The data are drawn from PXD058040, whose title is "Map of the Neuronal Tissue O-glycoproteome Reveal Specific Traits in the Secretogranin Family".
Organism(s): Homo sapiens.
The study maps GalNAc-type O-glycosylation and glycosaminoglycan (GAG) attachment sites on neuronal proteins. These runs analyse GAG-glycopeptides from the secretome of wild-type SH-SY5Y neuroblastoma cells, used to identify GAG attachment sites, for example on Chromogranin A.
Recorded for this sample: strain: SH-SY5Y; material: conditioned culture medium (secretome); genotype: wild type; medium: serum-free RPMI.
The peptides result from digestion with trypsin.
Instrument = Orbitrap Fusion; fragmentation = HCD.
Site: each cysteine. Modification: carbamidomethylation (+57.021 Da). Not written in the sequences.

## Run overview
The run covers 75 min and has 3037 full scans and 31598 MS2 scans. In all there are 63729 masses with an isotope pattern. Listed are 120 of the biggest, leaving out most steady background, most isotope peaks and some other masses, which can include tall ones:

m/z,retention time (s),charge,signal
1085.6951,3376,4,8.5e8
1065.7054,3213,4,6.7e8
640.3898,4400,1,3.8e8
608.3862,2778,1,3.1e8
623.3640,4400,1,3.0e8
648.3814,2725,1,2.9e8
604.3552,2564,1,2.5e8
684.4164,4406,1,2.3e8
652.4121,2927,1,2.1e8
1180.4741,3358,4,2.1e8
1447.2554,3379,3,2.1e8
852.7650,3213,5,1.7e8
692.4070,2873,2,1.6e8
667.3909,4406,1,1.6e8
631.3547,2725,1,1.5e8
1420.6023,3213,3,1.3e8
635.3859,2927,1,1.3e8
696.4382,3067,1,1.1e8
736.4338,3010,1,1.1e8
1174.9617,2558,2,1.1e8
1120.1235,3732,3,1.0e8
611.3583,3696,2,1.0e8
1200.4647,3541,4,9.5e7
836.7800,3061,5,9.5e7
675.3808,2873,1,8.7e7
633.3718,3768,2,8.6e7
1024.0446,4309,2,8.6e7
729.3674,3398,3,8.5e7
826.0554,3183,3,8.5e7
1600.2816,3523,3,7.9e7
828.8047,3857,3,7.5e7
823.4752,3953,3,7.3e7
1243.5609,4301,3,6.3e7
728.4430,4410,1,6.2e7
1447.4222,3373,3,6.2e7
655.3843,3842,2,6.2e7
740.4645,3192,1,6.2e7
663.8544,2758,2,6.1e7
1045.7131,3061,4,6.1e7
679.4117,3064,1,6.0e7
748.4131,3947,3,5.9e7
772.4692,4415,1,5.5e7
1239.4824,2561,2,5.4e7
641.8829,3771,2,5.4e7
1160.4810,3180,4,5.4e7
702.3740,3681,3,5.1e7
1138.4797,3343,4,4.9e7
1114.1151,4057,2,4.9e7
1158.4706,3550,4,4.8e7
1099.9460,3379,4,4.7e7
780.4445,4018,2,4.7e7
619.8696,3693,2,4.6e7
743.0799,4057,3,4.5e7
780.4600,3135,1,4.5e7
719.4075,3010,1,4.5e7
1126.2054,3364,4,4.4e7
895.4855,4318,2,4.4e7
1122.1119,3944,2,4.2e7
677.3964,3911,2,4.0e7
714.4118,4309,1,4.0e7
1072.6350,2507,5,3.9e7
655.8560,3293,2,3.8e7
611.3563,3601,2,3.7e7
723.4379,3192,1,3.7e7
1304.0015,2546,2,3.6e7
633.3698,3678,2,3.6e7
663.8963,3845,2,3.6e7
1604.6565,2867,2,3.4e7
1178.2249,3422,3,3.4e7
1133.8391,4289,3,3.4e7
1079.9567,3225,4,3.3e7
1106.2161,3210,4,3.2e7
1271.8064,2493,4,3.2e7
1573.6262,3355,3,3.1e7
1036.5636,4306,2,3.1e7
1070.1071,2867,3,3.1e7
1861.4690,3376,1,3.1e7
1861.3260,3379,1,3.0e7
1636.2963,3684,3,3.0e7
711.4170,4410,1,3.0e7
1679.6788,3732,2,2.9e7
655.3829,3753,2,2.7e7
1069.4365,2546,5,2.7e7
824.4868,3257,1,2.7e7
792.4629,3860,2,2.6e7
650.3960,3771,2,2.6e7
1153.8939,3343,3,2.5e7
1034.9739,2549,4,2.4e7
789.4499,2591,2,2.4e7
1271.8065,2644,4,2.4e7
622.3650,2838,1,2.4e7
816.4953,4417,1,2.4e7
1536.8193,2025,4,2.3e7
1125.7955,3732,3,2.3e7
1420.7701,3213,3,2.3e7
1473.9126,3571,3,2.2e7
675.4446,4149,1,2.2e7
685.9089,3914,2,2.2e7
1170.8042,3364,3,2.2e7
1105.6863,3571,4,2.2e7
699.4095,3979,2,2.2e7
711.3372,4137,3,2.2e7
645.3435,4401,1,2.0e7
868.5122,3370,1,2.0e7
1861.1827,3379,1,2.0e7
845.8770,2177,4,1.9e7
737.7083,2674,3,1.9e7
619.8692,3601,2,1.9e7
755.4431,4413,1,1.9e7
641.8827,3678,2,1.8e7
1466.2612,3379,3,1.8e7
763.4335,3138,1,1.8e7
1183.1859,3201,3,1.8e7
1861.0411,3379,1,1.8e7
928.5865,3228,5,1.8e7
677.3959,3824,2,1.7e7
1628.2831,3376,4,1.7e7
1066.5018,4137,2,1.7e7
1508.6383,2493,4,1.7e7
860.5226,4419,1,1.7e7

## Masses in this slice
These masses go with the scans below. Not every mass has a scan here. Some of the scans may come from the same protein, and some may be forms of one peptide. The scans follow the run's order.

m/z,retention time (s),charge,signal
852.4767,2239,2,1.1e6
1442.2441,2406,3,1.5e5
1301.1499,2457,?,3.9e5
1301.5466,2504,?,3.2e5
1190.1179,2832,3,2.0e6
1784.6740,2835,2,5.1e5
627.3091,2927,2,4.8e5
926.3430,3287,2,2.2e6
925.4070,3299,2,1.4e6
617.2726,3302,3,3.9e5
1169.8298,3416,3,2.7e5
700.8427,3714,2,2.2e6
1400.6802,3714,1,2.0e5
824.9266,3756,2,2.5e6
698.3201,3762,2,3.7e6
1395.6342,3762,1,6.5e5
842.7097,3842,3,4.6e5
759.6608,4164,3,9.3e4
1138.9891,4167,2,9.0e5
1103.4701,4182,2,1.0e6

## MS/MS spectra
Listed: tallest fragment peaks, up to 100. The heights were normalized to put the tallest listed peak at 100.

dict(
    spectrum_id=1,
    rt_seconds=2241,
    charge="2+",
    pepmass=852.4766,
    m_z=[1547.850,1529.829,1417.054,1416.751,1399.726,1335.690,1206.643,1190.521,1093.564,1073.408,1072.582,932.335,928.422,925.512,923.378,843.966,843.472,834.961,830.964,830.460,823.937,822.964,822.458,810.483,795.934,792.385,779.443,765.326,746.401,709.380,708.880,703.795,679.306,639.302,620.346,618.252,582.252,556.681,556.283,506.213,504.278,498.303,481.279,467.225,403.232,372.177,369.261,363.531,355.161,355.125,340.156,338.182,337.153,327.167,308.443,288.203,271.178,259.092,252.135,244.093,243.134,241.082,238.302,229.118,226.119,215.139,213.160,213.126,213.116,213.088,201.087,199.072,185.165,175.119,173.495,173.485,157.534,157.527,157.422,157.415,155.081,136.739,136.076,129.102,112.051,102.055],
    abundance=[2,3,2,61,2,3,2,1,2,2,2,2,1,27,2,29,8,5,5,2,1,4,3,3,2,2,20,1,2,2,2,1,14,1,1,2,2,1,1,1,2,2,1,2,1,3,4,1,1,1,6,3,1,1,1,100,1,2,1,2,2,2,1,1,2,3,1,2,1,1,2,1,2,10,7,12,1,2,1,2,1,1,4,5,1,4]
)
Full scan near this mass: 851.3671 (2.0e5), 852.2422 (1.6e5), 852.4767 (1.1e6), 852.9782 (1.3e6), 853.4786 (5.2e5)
Fragment ions: y1 = 175.119 | y2 = 288.203 | y3 = 403.232 | y4 = 504.278 | y6 = 779.443 | y9 = 1093.564 | y10 = 1206.643 | y11 = 1335.690 | y12++ = 746.401 | y13++ = 795.934 | b2 = 213.160 | b3 = 369.261 | b4 = 498.303 | b7 = 810.483 | b8 = 925.512 | b9 = 1072.582 | b12 = 1416.751 | b12++ = 708.880 | b13 = 1529.829 | y2-NH3 = 271.178 | b4-NH3 = 481.279 | b12-NH3 = 1399.726 | a2 = 185.165 | precursor-H2O++ = 843.472 | precursor-NH3++ = 843.966 | internal EI-CO = 215.139 | internal DL = 229.118 | internal EI = 243.134 | internal QD = 244.093 | imm E = 102.055 | b12++ 13C = 709.380
ID: LVREIAQDFKTDLR
Chance of being right: 99%
Source protein: Histone H3.3 (H3-3A, P84243) (or a close relative)

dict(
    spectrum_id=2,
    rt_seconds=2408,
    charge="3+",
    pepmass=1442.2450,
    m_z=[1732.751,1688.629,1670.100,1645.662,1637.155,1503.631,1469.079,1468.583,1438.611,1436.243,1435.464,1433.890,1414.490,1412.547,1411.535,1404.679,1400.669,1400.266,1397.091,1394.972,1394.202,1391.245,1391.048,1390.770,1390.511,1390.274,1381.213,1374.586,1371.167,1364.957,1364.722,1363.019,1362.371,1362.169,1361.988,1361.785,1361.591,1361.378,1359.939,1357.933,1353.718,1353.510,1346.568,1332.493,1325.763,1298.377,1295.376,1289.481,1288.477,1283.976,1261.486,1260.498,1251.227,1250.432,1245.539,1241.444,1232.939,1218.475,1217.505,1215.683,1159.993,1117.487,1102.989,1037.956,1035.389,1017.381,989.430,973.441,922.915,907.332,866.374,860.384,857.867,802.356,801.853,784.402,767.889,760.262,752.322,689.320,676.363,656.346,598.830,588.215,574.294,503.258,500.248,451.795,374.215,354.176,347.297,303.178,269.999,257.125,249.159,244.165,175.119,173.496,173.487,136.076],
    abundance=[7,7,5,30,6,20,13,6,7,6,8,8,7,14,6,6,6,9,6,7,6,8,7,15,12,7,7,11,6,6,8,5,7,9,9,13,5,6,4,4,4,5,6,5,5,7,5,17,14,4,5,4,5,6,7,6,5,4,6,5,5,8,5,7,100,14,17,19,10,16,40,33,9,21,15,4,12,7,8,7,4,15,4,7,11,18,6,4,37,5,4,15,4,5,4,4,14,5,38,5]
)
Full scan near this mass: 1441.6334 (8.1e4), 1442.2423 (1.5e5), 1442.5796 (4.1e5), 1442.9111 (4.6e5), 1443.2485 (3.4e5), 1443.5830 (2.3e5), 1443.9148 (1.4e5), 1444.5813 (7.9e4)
Fragment ions: y1 = 175.119 | y2 = 303.178 | y3 = 374.215 | y4 = 503.258 | y5 = 574.294 | y6 = 689.320 | y8 = 860.384 | y9 = 989.430 | y10 = 1117.487 | y11 = 1245.539 | y12 = 1374.586 | y13 = 1503.631 | y13++ = 752.322 | y14++ = 801.853 | y15++ = 866.374 | y16++ = 922.915 | y17++ = 973.441 | y18++ = 1037.956 | y20++ = 1159.993 | y21++ = 1217.505 | y25++ = 1468.583 | y28++ = 1645.662 | b5 = 588.215 | b7 = 760.262 | b8 = 907.332 | b9 = 1035.389 | b11 = 1260.498 | y15-NH3++ = 857.867 | y28-NH3++ = 1637.155 | b9-H2O = 1017.381 | precursor-H2O+++ = 1436.243 | internal QQ = 257.125 | internal QPQ = 354.176 | y14++ 13C = 802.356 | y25++ 13C = 1469.079
ID: LDDEDGDFQPQEDEEEDDEETIEVEEQQEGNDAEAQR
Chance of being right: 99%
Source protein: Helicase SRCAP (SRCAP, Q6ZRS2)

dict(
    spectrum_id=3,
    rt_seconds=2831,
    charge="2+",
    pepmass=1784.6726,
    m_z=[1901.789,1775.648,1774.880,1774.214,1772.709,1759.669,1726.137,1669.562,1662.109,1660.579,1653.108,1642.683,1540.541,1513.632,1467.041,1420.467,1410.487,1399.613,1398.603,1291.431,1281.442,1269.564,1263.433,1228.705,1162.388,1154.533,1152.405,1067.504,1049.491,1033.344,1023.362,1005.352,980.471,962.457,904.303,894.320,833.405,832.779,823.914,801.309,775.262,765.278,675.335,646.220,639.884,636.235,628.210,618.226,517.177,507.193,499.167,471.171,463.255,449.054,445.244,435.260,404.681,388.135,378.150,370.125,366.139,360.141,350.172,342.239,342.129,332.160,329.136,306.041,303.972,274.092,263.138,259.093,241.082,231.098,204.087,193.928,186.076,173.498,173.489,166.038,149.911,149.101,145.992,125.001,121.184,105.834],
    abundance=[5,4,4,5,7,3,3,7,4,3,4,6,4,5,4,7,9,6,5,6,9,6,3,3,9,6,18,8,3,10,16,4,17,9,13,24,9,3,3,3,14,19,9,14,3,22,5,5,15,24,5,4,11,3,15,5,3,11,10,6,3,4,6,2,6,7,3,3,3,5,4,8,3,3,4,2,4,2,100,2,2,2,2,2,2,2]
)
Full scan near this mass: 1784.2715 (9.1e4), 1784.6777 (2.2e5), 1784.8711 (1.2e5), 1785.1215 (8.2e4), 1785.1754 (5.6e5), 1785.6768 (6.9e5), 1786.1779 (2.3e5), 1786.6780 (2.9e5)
Fragment ions: y3 = 378.150 | y4 = 507.193 | y5 = 636.235 | y6 = 765.278 | y7 = 894.320 | y8 = 1023.362 | y9 = 1152.405 | y10 = 1281.442 | y11 = 1410.487 | b2 = 263.138 | b3 = 350.172 | b4 = 463.255 | b6 = 675.335 | b8 = 833.405 | b9 = 980.471 | b10 = 1067.504 | b11 = 1154.533 | b12 = 1269.564 | b13 = 1398.603 | b14 = 1513.632 | b15 = 1642.683 | y2-H2O = 231.098 | y3-H2O = 360.141 | y5-H2O = 618.226 | y8-H2O = 1005.352 | y10-H2O = 1263.433 | b3-H2O = 332.160 | b4-H2O = 445.244 | b9-H2O = 962.457 | b10-H2O = 1049.491 | a4 = 435.260 | precursor-H2O++ = 1775.648 | internal EE-H2O = 241.082 | internal EE = 259.093 | internal EEE-H2O = 370.125 | internal EEE = 388.135 | internal EEEE = 517.177 | b13 13C = 1399.613
ID: VYSLPDGTFSSDEDEEEEEEEEEEEEEEET
Chance of being right: 99%
Source protein: Eukaryotic translation initiation factor 3 subunit D (EIF3D, O15371)

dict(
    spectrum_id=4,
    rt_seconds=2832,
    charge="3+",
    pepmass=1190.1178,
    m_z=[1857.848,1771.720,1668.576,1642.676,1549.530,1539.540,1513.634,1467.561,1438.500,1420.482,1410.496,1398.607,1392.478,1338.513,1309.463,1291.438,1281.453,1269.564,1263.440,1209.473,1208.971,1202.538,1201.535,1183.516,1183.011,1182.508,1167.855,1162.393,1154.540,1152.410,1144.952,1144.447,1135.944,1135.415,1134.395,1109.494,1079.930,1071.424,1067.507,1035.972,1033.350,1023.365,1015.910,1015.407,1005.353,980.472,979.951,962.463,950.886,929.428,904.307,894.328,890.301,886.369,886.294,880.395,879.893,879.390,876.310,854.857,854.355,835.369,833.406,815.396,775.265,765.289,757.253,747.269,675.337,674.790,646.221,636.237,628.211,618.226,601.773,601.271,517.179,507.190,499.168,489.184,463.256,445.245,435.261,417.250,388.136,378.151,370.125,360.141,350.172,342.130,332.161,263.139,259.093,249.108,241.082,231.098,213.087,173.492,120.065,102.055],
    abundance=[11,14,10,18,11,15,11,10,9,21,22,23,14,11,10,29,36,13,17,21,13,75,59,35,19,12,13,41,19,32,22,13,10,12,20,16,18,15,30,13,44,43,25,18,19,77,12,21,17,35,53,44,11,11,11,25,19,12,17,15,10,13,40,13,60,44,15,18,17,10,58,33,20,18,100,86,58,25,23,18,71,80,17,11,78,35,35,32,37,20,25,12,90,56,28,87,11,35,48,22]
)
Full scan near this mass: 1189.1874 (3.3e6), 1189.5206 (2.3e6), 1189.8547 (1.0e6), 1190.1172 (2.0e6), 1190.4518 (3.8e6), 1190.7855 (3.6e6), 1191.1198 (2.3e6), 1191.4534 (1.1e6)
The same neutral mass as scan 3, in a different charge state and at about the same time. Shared peaks include scan 3's y3, y4, y5, y7, y8, y9, y10 and y11.
Fragment ions: y1 = 120.065 | y2 = 249.108 | y3 = 378.151 | y4 = 507.190 | y5 = 636.237 | y7 = 894.328 | y8 = 1023.365 | y9 = 1152.410 | y10 = 1281.453 | y11 = 1410.496 | y12 = 1539.540 | y13 = 1668.576 | b2 = 263.139 | b3 = 350.172 | b4 = 463.256 | b6 = 675.337 | b8 = 833.406 | b9 = 980.472 | b10 = 1067.507 | b11 = 1154.540 | b12 = 1269.564 | b13 = 1398.607 | b14 = 1513.634 | b15 = 1642.676 | b16 = 1771.720 | y1-H2O = 102.055 | y2-H2O = 231.098 | y3-H2O = 360.141 | y4-H2O = 489.184 | y5-H2O = 618.226 | y6-H2O = 747.269 | y7-H2O = 876.310 | y8-H2O = 1005.353 | y9-H2O = 1134.395 | y10-H2O = 1263.440 | y11-H2O = 1392.478 | b3-H2O = 332.161 | b4-H2O = 445.245 | b8-H2O = 815.396 | b9-H2O = 962.463 | a4 = 435.261 | internal PD = 213.087 | internal EE-H2O = 241.082 | internal EE = 259.093 | internal EEE-H2O = 370.125 | internal EEE = 388.136 | internal EEEE = 517.179
ID: VYSLPDGTFSSDEDEEEEEEEEEEEEEEET
Chance of being right: 99%
Source protein: Eukaryotic translation initiation factor 3 subunit D (EIF3D, O15371)

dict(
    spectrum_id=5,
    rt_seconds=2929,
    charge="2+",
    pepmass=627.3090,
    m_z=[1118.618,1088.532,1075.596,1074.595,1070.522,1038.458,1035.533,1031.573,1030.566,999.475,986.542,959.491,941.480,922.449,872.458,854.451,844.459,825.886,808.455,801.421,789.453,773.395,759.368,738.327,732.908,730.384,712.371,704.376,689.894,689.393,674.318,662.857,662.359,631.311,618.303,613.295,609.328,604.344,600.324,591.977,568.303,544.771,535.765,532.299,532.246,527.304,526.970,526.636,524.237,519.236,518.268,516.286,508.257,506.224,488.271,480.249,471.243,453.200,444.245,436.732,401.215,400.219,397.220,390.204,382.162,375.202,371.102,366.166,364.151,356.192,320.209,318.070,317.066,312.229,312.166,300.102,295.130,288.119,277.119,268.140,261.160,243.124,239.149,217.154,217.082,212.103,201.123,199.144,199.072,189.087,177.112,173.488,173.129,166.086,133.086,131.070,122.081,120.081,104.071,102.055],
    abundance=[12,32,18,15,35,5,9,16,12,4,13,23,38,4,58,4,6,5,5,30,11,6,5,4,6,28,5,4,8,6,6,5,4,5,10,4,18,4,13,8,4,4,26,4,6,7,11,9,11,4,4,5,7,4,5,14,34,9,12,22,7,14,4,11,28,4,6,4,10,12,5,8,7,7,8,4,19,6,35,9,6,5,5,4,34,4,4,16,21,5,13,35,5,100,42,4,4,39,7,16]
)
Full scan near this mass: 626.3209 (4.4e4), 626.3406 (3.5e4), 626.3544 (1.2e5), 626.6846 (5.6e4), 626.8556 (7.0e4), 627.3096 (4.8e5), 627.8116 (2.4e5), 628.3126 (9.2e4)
Fragment ions: y1 = 166.086 | y2 = 295.130 | y3 = 382.162 | y4 = 453.200 | y5 = 524.237 | y7 = 738.327 | b2 = 199.144 | b3 = 312.229 | b5 = 516.286 | b6 = 631.311 | b7 = 730.384 | b8 = 801.421 | b9 = 872.458 | b10 = 959.491 | b11 = 1088.532 | y2-H2O = 277.119 | y3-H2O = 364.151 | y5-H2O = 506.224 | b7-H2O = 712.371 | b9-CH4SO = 808.455 | b9-H2O = 854.451 | b10-H2O = 941.480 | b11-H2O = 1070.522 | a9 = 844.459 | precursor-H2O++ = 618.303 | internal SE-CO = 189.087 | internal SE-H2O = 199.072 | internal SE = 217.082 | internal ASE = 288.119 | imm E = 102.055 | imm F = 120.081
ID: VVIGM(+15.99)DVAASEF
Chance of being right: 99%
Source protein: Alpha-enolase (ENO1, P06733) (or a close relative)

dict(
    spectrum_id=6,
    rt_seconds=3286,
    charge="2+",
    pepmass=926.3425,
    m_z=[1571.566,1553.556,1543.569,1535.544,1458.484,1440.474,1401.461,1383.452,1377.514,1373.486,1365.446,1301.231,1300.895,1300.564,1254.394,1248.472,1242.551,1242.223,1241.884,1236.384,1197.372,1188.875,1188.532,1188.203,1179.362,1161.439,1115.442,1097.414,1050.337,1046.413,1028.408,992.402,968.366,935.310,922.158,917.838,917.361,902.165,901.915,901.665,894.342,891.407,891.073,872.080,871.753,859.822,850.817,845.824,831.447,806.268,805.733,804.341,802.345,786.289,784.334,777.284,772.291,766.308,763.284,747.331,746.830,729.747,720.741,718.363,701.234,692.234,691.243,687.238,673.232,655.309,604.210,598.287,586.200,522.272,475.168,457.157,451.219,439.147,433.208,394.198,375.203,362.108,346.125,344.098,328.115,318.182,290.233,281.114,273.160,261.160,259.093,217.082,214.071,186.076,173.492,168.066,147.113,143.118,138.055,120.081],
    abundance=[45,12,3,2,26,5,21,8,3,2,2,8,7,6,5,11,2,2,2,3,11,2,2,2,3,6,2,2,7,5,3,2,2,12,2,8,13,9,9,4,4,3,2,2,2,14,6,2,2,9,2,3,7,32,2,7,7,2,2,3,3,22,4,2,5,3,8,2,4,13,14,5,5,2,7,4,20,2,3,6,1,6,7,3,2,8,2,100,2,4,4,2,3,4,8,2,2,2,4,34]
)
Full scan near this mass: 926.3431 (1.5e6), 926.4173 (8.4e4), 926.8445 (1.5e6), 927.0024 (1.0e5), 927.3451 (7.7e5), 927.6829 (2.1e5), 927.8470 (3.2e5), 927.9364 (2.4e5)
Fragment ions: y2 = 281.114 | y3 = 394.198 | y4 = 451.219 | y5 = 598.287 | y6 = 655.309 | y7 = 802.345 | y9 = 1046.413 | y10 = 1161.439 | y11 = 1248.472 | y12 = 1377.514 | b2 = 259.093 | b3 = 346.125 | b4 = 475.168 | b5 = 604.210 | b6 = 691.243 | b7 = 806.268 | b8 = 935.310 | b9 = 1050.337 | b10 = 1197.372 | b11 = 1254.394 | b12 = 1401.461 | b13 = 1458.484 | b14 = 1571.566 | y4-H2O = 433.208 | y7-H2O = 784.334 | y9-H2O = 1028.408 | b3-H2O = 328.115 | b4-H2O = 457.157 | b5-H2O = 586.200 | b6-H2O = 673.232 | b10-H2O = 1179.362 | b11-H2O = 1236.384 | b12-H2O = 1383.452 | b13-H2O = 1440.474 | b14-H2O = 1553.556 | a14 = 1543.569 | precursor-CH4SO++ = 894.342 | internal ES = 217.082 | internal LF = 261.160 | internal FGL = 318.182 | internal GFGL = 375.203 | imm F = 120.081
ID: EESEESDEDM(+15.99)GFGLFD
Chance of being right: 99%
Source protein: Large ribosomal subunit protein uL10 (RPLP0, P05388) (or a close relative)

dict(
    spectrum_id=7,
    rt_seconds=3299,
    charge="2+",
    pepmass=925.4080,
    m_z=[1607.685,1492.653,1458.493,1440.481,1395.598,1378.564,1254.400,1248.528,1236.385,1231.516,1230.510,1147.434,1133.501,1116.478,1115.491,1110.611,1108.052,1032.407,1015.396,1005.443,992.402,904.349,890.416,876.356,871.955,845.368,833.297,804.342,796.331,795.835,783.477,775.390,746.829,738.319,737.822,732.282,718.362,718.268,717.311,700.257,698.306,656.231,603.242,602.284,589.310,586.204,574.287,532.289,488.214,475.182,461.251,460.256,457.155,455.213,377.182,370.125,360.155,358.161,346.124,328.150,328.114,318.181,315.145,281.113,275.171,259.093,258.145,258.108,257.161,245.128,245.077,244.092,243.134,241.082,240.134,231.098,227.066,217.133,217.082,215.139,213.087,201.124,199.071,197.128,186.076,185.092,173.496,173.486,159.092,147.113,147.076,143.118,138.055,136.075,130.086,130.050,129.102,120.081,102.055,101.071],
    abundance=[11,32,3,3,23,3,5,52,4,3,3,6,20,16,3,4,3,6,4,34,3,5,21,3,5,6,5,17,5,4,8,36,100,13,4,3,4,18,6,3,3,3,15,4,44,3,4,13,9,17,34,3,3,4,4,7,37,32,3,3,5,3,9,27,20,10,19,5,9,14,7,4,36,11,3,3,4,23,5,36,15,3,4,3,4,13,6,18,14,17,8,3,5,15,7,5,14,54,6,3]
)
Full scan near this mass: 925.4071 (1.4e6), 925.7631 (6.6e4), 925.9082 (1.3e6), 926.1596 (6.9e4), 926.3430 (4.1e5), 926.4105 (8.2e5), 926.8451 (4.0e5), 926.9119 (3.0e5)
Fragment ions: y1 = 147.113 | y2 = 275.171 | y3 = 461.251 | y4 = 532.289 | y5 = 589.310 | y6 = 775.390 | y7 = 890.416 | y8 = 1005.443 | y9 = 1133.501 | y10 = 1248.528 | y11 = 1395.598 | y11++ = 698.306 | y12 = 1492.653 | y12++ = 746.829 | y13 = 1607.685 | y13++ = 804.342 | b2 = 243.134 | b3 = 358.161 | b4 = 455.213 | b5 = 602.284 | b6 = 717.311 | b7 = 845.368 | y1-H2O = 129.102 | y1-NH3 = 130.086 | y2-H2O = 257.161 | y2-NH3 = 258.145 | y9-H2O = 1115.491 | y9-NH3 = 1116.478 | y10-H2O = 1230.510 | y11-NH3 = 1378.564 | y12-H2O++ = 737.822 | y12-NH3++ = 738.319 | y13-NH3++ = 795.835 | a2 = 215.139 | a5 = 574.287 | internal DP-CO = 185.092 | internal DP = 213.087 | internal ED-CO = 217.082 | internal PF-CO = 217.133 | internal ED-H2O = 227.066 | internal DQ = 244.092 | internal ED = 245.077 | internal PF = 245.128 | internal WQ = 315.145 | internal DPF = 360.155 | internal DPFD = 475.182 | internal PFDQ = 488.214 | internal PFDQD = 603.242 | internal PFDQDD = 718.268 | imm Q = 101.071 | imm E = 102.055 | imm F = 120.081 | imm W = 159.092 | y13-NH3++ 13C = 796.331 | y10-H2O 13C = 1231.516
ID: IEDPFDQDDWGAWQK
Chance of being right: 99%
Source protein: Alpha-enolase (ENO1, P06733)

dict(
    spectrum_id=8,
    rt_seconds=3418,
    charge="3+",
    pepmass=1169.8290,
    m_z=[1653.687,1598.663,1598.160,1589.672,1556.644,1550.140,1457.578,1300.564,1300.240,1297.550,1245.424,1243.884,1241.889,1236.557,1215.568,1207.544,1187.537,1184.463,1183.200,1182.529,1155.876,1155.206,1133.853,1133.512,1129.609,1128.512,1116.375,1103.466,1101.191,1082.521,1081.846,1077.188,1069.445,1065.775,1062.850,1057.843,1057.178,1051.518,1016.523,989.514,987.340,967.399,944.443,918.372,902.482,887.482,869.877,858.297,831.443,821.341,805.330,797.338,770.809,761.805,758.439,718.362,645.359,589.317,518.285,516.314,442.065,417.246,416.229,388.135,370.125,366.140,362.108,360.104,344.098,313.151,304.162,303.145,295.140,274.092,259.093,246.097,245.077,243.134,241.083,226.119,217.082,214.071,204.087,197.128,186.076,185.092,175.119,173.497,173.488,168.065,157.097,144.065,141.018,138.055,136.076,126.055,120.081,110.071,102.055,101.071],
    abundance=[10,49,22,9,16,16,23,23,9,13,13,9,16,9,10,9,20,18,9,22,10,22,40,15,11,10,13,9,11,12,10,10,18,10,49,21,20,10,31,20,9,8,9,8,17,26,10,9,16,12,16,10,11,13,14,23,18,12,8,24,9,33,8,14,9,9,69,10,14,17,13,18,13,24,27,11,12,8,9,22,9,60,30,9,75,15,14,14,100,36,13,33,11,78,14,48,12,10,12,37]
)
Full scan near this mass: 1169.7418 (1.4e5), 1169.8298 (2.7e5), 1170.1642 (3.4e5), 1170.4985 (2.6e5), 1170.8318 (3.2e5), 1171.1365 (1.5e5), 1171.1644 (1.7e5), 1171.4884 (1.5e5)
Fragment ions: y2 = 303.145 | y3 = 416.229 | y6 = 805.330 | y8 = 1069.445 | y9 = 1184.463 | y10 = 1297.550 | y11 = 1457.578 | y12 = 1556.644 | y26++ = 1598.160 | y26+++ = 1065.775 | b2 = 185.092 | b3 = 313.151 | y14-H2O++ = 869.877 | y27-NH3++ = 1653.687 | b3-H2O = 295.140 | b16-NH3++ = 918.372 | b17-H2O++ = 967.399 | a2 = 157.097 | imm Q = 101.071 | imm E = 102.055 | imm H = 110.071 | imm F = 120.081 | imm Y = 136.076 | y26++ 13C = 1598.663
ID: SPQPPVEEEDEHFDDTVVCLDTYNCDLHF
Chance of being right: 90%
Source protein: Heterogeneous nuclear ribonucleoprotein U (HNRNPU, Q00839)

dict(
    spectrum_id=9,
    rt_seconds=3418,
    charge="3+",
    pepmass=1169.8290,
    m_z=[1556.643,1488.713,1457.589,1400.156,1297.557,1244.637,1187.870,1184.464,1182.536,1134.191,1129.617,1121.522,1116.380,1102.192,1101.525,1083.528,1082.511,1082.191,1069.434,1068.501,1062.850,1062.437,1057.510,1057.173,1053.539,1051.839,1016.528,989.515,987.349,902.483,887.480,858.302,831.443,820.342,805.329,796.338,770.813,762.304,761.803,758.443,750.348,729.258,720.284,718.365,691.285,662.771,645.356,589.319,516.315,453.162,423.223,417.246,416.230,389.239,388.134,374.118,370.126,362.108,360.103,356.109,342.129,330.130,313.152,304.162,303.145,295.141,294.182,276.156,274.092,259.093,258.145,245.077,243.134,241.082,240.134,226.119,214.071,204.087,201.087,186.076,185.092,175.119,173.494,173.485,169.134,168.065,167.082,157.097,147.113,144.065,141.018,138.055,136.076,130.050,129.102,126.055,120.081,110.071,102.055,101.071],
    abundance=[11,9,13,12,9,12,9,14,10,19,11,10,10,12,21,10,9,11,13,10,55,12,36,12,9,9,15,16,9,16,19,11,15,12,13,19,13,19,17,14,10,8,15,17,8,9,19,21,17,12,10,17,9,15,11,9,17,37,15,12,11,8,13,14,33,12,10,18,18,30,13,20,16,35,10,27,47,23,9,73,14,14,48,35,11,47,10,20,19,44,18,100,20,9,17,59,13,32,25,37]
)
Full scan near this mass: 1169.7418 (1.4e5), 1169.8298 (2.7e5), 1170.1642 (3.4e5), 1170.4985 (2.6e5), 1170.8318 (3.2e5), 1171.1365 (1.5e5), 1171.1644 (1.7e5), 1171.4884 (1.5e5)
Same precursor as scan 8 and at about the same time. Recurring here: scan 8's y2, y3, y6, y8, y9, y10, y11 and y12.
Fragment ions: y2 = 303.145 | y3 = 416.230 | y5 = 691.285 | y6 = 805.329 | y8 = 1069.434 | y9 = 1184.464 | y10 = 1297.557 | y11 = 1457.589 | y12 = 1556.643 | b2 = 185.092 | b3 = 313.152 | y11-H2O++ = 720.284 | b2-H2O = 167.082 | b3-H2O = 295.141 | a2 = 157.097 | imm Q = 101.071 | imm E = 102.055 | imm H = 110.071 | imm F = 120.081 | imm Y = 136.076
ID: SPQPPVEEEDEHFDDTVVCLDTYNCDLHF
Chance of being right: 90%
Source protein: Heterogeneous nuclear ribonucleoprotein U (HNRNPU, Q00839)

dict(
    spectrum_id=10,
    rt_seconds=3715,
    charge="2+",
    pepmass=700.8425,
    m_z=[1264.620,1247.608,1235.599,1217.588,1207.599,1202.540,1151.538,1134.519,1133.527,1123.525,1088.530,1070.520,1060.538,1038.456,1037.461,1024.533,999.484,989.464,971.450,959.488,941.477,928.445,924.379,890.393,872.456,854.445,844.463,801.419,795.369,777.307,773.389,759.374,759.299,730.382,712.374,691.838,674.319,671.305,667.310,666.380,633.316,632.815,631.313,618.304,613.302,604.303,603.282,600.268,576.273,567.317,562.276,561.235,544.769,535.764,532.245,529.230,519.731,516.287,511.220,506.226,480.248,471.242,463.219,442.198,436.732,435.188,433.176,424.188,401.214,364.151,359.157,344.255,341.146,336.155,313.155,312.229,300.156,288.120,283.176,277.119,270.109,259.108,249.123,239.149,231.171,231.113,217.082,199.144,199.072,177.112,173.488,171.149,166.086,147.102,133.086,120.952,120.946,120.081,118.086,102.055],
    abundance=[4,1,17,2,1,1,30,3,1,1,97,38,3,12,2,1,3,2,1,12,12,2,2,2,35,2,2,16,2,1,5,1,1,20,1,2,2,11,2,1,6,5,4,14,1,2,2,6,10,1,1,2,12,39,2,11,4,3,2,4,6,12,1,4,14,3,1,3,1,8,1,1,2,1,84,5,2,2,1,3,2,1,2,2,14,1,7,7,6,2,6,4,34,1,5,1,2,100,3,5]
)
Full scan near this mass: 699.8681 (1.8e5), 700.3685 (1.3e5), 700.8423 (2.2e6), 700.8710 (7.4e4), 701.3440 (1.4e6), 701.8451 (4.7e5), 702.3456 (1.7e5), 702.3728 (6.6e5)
Against scan 5, the neutral mass is about 147.07 Da heavier. The peaks in common include that scan's b5, b6, b7, b8, b9, b10, b11 and y1. Shifted by that mass: that scan's y2 to 442.198 (y3 here), y3 to 529.230 (y4 here), y4 to 600.268 (y5 here), y5 to 671.305 (y6 here).
Fragment ions: y1 = 166.086 | y2 = 313.155 | y3 = 442.198 | y4 = 529.230 | y5 = 600.268 | y6 = 671.305 | y11 = 1202.540 | b2 = 199.144 | b3 = 312.229 | b5 = 516.287 | b6 = 631.313 | b7 = 730.382 | b8 = 801.419 | b9 = 872.456 | b10 = 959.488 | b11 = 1088.530 | b12 = 1235.599 | y3-H2O = 424.188 | y4-H2O = 511.220 | b6-CH4SO = 567.317 | b6-H2O = 613.302 | b7-CH4SO = 666.380 | b7-H2O = 712.374 | b9-H2O = 854.445 | b10-H2O = 941.477 | b11-CH4SO = 1024.533 | b11-H2O = 1070.520 | b12-H2O = 1217.588 | a2 = 171.149 | a9 = 844.463 | a11 = 1060.538 | a12 = 1207.599 | precursor-H2O++ = 691.838 | internal SE-H2O = 199.072 | internal SE = 217.082 | internal EF-CO = 249.123 | internal EF-H2O = 259.108 | internal ASE-H2O = 270.109 | internal EF = 277.119 | internal ASE = 288.120 | internal AASE = 359.157 | internal SEF = 364.151 | internal IGM(+15.99)D = 433.176 | internal ASEF = 435.188 | imm E = 102.055 | imm F = 120.081
ID: VVIGM(+15.99)DVAASEFF
Chance of being right: 99%
Source protein: Alpha-enolase (ENO1, P06733)

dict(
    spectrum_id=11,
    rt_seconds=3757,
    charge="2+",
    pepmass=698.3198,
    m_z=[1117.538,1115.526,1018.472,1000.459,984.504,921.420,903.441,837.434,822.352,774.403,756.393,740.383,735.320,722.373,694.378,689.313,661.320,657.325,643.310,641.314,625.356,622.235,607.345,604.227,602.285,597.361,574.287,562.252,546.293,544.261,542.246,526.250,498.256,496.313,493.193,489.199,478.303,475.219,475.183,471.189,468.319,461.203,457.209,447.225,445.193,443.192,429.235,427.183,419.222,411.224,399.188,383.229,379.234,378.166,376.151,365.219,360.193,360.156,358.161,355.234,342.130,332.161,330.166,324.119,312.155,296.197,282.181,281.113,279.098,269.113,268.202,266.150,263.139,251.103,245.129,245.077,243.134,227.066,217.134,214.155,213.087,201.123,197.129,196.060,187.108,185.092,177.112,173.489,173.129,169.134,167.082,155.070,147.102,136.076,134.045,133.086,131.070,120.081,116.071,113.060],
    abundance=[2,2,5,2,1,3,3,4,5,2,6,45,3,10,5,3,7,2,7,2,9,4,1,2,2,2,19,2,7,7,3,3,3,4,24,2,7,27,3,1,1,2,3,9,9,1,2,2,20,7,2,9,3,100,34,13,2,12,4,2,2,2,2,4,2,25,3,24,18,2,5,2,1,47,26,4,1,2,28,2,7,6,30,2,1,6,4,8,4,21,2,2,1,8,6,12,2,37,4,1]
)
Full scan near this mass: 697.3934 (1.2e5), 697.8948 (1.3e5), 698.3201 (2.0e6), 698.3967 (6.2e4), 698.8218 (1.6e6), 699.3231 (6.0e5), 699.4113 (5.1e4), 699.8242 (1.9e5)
Fragment ions: y1 = 134.045 | y2 = 281.113 | y3 = 378.166 | y4 = 493.193 | y5 = 622.235 | y6 = 735.320 | y7 = 822.352 | y8 = 921.420 | y10 = 1117.538 | b2 = 279.098 | b3 = 376.151 | b4 = 475.219 | b5 = 574.287 | b6 = 661.320 | b7 = 774.403 | b8 = 903.441 | b9 = 1018.472 | b10 = 1115.526 | y3-H2O = 360.156 | y4-H2O = 475.183 | y5-H2O = 604.227 | b4-H2O = 457.209 | b6-H2O = 643.310 | b7-H2O = 756.393 | b9-H2O = 1000.459 | a2 = 251.103 | a4 = 447.225 | a5 = 546.293 | precursor-H2O++ = 689.313 | internal PV-CO = 169.134 | internal SI-CO = 173.129 | internal DP-CO = 185.092 | internal VS = 187.108 | internal PV = 197.129 | internal SI = 201.123 | internal DP = 213.087 | internal PF-CO = 217.134 | internal ED-H2O = 227.066 | internal IE = 243.134 | internal ED = 245.077 | internal PF = 245.129 | internal PVV = 296.197 | internal SIE-H2O = 312.155 | internal EDP-H2O = 324.119 | internal SIE = 330.166 | internal EDP = 342.130 | internal IED = 358.161 | internal YPV = 360.193 | internal PVVS = 383.229 | internal VSIE = 429.235 | internal SIED = 445.193 | internal EDPF = 489.199 | internal PVVSI = 496.313 | internal PVVSIE = 625.356 | imm F = 120.081 | imm Y = 136.076
ID: DYPVVSIEDPFD
Chance of being right: 99%
Source protein: Alpha-enolase (ENO1, P06733) (or a close relative)

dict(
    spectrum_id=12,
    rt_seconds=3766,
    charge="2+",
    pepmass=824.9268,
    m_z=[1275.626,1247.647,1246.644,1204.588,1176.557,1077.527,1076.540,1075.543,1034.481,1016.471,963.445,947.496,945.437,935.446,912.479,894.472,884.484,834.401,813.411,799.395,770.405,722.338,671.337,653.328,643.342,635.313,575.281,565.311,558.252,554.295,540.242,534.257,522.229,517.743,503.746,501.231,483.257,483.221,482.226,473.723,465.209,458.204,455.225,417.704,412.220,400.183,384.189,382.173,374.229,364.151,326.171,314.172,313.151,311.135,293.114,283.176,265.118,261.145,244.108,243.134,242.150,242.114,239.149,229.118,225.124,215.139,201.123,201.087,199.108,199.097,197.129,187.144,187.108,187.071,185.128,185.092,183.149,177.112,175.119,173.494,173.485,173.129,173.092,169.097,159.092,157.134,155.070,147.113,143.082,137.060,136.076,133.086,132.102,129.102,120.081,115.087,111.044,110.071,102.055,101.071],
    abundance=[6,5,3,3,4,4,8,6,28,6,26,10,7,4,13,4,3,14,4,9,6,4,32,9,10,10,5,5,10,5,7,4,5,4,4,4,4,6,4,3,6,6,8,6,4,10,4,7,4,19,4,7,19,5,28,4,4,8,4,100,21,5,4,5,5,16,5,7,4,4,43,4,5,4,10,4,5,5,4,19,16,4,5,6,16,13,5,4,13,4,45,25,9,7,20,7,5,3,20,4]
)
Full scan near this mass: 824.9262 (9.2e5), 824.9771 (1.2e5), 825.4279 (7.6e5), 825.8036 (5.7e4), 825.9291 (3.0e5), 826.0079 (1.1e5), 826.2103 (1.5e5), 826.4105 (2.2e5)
Fragment ions: y1 = 132.102 | y2 = 261.145 | y3 = 374.229 | b2 = 143.082 | b3 = 242.150 | b6 = 483.257 | b7 = 554.295 | b10 = 799.395 | b11 = 912.479 | b12 = 1075.543 | b13 = 1204.588 | b14 = 1275.626 | y2-H2O = 243.134 | b11-H2O = 894.472 | a2 = 115.087 | a11 = 884.484 | internal PSG = 242.114 | internal PSGA = 313.151 | internal EAL = 314.172 | internal YEA = 364.151 | internal PSGAS = 400.183 | internal PSGAST = 501.231 | imm E = 102.055 | imm Y = 136.076
ID: AAVPSGASTGIYEALEL
Chance of being right: 99%
Source protein: Alpha-enolase (ENO1, P06733) (or a close relative)

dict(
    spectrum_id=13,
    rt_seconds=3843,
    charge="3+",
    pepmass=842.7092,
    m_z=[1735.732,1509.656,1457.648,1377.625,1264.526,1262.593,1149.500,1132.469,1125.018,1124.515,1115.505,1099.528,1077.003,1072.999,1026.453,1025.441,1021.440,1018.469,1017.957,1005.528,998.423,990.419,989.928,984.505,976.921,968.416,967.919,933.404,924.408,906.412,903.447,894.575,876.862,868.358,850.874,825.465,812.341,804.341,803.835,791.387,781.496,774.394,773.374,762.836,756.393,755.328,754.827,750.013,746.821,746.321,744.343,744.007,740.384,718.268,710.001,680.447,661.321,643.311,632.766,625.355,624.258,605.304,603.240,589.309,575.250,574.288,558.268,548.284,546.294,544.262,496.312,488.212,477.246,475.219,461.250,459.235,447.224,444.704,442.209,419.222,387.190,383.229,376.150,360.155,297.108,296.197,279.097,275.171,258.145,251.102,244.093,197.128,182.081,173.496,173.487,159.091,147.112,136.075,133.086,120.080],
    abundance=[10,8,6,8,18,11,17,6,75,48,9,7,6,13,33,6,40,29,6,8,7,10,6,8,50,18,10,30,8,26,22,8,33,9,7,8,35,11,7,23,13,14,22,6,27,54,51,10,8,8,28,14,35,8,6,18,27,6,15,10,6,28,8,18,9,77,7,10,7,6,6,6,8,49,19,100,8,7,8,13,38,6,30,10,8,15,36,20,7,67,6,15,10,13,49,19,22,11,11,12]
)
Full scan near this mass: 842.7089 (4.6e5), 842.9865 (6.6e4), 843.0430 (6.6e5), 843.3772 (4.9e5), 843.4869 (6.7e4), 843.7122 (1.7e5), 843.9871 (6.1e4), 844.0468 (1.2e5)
Compared with scan 11, the neutral mass is about 1130.48 Da heavier. Shared peaks include that scan's b2, b3, b4, b5, b6, b8 and b9. Moved by the same mass: that scan's y1 to 1264.526 (y10 here).
Fragment ions: y1 = 147.112 | y2 = 275.171 | y3 = 477.246 | y4 = 548.284 | y5 = 605.304 | y6 = 791.387 | y7 = 906.412 | y8 = 1021.440 | y9 = 1149.500 | y9++ = 575.250 | y10 = 1264.526 | y10++ = 632.766 | y12++ = 754.827 | y13++ = 812.341 | y14++ = 876.862 | y15++ = 933.404 | y16++ = 976.921 | y17++ = 1026.453 | y19++ = 1124.515 | y19+++ = 750.013 | b2 = 279.097 | b3 = 376.150 | b4 = 475.219 | b5 = 574.288 | b6 = 661.321 | b8 = 903.447 | b9 = 1018.469 | b11 = 1262.593 | b12 = 1377.625 | b15 = 1735.732 | y2-NH3 = 258.145 | y3-H2O = 459.235 | y7-H2O++ = 444.704 | y9-NH3 = 1132.469 | y10-NH3++ = 624.258 | y16-H2O++ = 967.919 | b6-H2O = 643.311 | b7-H2O = 756.393 | a2 = 251.102 | a4 = 447.224 | a5 = 546.294 | internal PV = 197.128 | internal DQ = 244.093 | internal PVV = 296.197 | internal DPF = 360.155 | internal PVVS = 383.229 | internal PFDQ = 488.212 | internal PVVSI = 496.312 | internal PFDQD = 603.240 | internal PVVSIE = 625.355 | internal PFDQDD = 718.268 | imm F = 120.080 | imm Y = 136.075 | imm W = 159.091 | y12++ 13C = 755.328 | y16-H2O++ 13C = 968.416 | y19++ 13C = 1125.018
ID: DYPVVSIEDPFDQDDWGAW(+15.99)QK
Chance of being right: 70%
Source protein: Alpha-enolase (ENO1, P06733), if the peptide is right

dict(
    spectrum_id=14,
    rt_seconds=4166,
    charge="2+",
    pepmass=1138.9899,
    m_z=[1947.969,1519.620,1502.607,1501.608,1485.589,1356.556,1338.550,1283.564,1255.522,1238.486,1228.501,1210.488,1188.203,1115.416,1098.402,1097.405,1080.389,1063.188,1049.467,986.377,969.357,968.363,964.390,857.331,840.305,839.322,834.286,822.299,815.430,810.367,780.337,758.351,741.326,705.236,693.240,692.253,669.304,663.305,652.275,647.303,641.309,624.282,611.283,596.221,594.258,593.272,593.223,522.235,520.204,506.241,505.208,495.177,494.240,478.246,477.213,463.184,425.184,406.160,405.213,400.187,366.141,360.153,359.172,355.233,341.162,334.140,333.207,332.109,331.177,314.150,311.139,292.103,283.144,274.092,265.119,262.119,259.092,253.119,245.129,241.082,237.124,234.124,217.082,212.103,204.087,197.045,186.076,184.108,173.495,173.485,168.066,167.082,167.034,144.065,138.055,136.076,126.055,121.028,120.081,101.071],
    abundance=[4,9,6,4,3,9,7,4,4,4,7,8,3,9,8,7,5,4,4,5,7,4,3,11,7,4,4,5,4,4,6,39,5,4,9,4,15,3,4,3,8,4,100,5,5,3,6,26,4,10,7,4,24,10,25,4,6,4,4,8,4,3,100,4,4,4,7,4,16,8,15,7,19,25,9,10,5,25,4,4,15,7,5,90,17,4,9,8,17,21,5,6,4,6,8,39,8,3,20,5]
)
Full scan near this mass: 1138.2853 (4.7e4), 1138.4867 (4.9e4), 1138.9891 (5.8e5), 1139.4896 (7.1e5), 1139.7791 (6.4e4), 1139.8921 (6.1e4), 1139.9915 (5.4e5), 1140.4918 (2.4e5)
Fragment ions: y2 = 253.119 | y3 = 400.187 | y5 = 611.283 | y6 = 758.351 | y8 = 1049.467 | b2 = 265.119 | b5 = 596.221 | b7 = 857.331 | b8 = 986.377 | b9 = 1115.416 | b10 = 1228.501 | b11 = 1356.556 | b12 = 1519.620 | y5-NH3 = 594.258 | y6-NH3 = 741.326 | b3-H2O = 334.140 | b4-H2O = 463.184 | b6-H2O = 692.253 | b6-NH3 = 693.240 | b7-H2O = 839.322 | b7-NH3 = 840.305 | b8-H2O = 968.363 | b9-H2O = 1097.405 | b10-H2O = 1210.488 | b11-H2O = 1338.550 | b12-H2O = 1501.608 | b12-NH3 = 1502.607 | a2 = 237.124 | internal SED = 332.109 | internal FPN = 359.172 | internal LQY = 405.213 | internal FEE = 406.160 | internal NFY = 425.184 | internal FPNF = 506.241 | internal NFEE = 520.204 | internal YFPN = 522.235 | imm Q = 101.071 | imm F = 120.081 | imm Y = 136.076 | b9-H2O 13C = 1098.402
ID: TYSEDNFEELQYFPNFYA
Chance of being right: 99%
Source protein: Secretogranin-3 (SCG3, Q8WXD2)

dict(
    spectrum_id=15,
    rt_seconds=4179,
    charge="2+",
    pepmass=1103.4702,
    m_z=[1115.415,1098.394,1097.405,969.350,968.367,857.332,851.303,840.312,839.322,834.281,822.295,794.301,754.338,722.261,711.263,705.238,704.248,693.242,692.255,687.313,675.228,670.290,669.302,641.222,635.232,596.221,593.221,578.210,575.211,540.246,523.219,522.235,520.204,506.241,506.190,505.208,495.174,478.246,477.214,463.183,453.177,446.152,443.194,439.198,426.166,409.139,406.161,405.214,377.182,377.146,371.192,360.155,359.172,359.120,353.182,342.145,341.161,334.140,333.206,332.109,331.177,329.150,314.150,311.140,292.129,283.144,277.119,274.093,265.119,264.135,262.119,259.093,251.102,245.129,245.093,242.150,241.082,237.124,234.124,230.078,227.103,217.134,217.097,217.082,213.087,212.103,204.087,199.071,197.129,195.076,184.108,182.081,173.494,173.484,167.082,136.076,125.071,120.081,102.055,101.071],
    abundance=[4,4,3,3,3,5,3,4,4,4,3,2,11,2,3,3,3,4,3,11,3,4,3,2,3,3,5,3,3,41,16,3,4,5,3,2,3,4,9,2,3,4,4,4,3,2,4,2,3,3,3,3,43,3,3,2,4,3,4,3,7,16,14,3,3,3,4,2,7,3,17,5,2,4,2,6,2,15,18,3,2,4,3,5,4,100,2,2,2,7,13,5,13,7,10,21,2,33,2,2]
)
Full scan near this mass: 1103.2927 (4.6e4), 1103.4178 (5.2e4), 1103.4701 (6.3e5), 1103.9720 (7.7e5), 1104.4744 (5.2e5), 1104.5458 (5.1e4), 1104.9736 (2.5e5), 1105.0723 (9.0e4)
Relative to scan 14, this peptide measures about 71.04 Da lighter. Shared peaks include that scan's b2, b5, b7 and b9. Shifted by that mass: that scan's y2 to 182.081 (y1 here), y3 to 329.150 (y2 here), y5 to 540.246 (y4 here), y6 to 687.313 (y5 here).
Fragment ions: y1 = 182.081 | y2 = 329.150 | y3 = 443.194 | y4 = 540.246 | y5 = 687.313 | b2 = 265.119 | b5 = 596.221 | b7 = 857.332 | b9 = 1115.415 | y2-H2O = 311.140 | y3-NH3 = 426.166 | y4-H2O = 522.235 | y4-NH3 = 523.219 | y5-NH3 = 670.290 | b3-H2O = 334.140 | b4-H2O = 463.183 | b5-H2O = 578.210 | b6-H2O = 692.255 | b6-NH3 = 693.242 | b7-H2O = 839.322 | b7-NH3 = 840.312 | b8-H2O = 968.367 | b8-NH3 = 969.350 | b9-H2O = 1097.405 | b9-NH3 = 1098.394 | a2 = 237.124 | internal SED = 332.109 | internal ELQ-H2O = 353.182 | internal EDN = 359.120 | internal FPN = 359.172 | internal ELQ = 371.192 | internal DNF = 377.146 | internal LQY = 405.214 | internal FEE = 406.161 | internal QYF = 439.198 | internal SEDN = 446.152 | internal YSED = 495.174 | internal EDNF = 506.190 | internal FPNF = 506.241 | internal NFEE = 520.204 | imm Q = 101.071 | imm E = 102.055 | imm F = 120.081 | imm Y = 136.076
ID: TYSEDNFEELQYFPNFY
Chance of being right: 99%
Source protein: Secretogranin-3 (SCG3, Q8WXD2)

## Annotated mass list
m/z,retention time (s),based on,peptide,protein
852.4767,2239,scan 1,LVREIAQDFKTDLR,H3-3A (or a close relative)
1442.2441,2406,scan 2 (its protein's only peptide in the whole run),LDDEDGDFQPQEDEEEDDEETIEVEEQQEGNDAEAQR,SRCAP (rests on one peptide)
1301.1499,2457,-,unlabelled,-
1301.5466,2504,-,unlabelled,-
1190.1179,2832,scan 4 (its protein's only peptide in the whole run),VYSLPDGTFSSDEDEEEEEEEEEEEEEEET,EIF3D (rests on one peptide)
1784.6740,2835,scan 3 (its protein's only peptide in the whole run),VYSLPDGTFSSDEDEEEEEEEEEEEEEEET,EIF3D (rests on one peptide)
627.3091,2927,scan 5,VVIGM(+15.99)DVAASEF,ENO1 (or a close relative)
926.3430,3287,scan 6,EESEESDEDM(+15.99)GFGLFD,RPLP0 (or a close relative)
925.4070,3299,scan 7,IEDPFDQDDWGAWQK,ENO1
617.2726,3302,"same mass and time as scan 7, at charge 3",IEDPFDQDDWGAWQK,ENO1
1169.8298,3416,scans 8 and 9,SPQPPVEEEDEHFDDTVVCLDTYNCDLHF,HNRNPU
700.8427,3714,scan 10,VVIGM(+15.99)DVAASEFF,ENO1
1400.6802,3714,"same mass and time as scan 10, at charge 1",VVIGM(+15.99)DVAASEFF,ENO1
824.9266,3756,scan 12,AAVPSGASTGIYEALEL,ENO1 (or a close relative)
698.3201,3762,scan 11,DYPVVSIEDPFD,ENO1 (or a close relative)
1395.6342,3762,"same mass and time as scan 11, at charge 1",DYPVVSIEDPFD,ENO1 (or a close relative)
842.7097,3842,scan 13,DYPVVSIEDPFDQDDWGAW(+15.99)QK (uncertain),"ENO1, if the peptide is right"
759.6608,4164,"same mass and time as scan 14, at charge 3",TYSEDNFEELQYFPNFYA,SCG3
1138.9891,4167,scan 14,TYSEDNFEELQYFPNFYA,SCG3
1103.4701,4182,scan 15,TYSEDNFEELQYFPNFY,SCG3

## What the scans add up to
- Scans 5, 7, 10, 11 and 12: 5 peptides of Alpha-enolase (ENO1, P06733). These scans cover residues 33-49, 240-252 and 286-306 of its 434 residues. 3 of the peptides could also come from a close relative. Scan 13 may belong here too.
- Scans 14 and 15: 2 peptides of Secretogranin-3 (SCG3, Q8WXD2). These scans cover residues 265-282 of its 468 residues.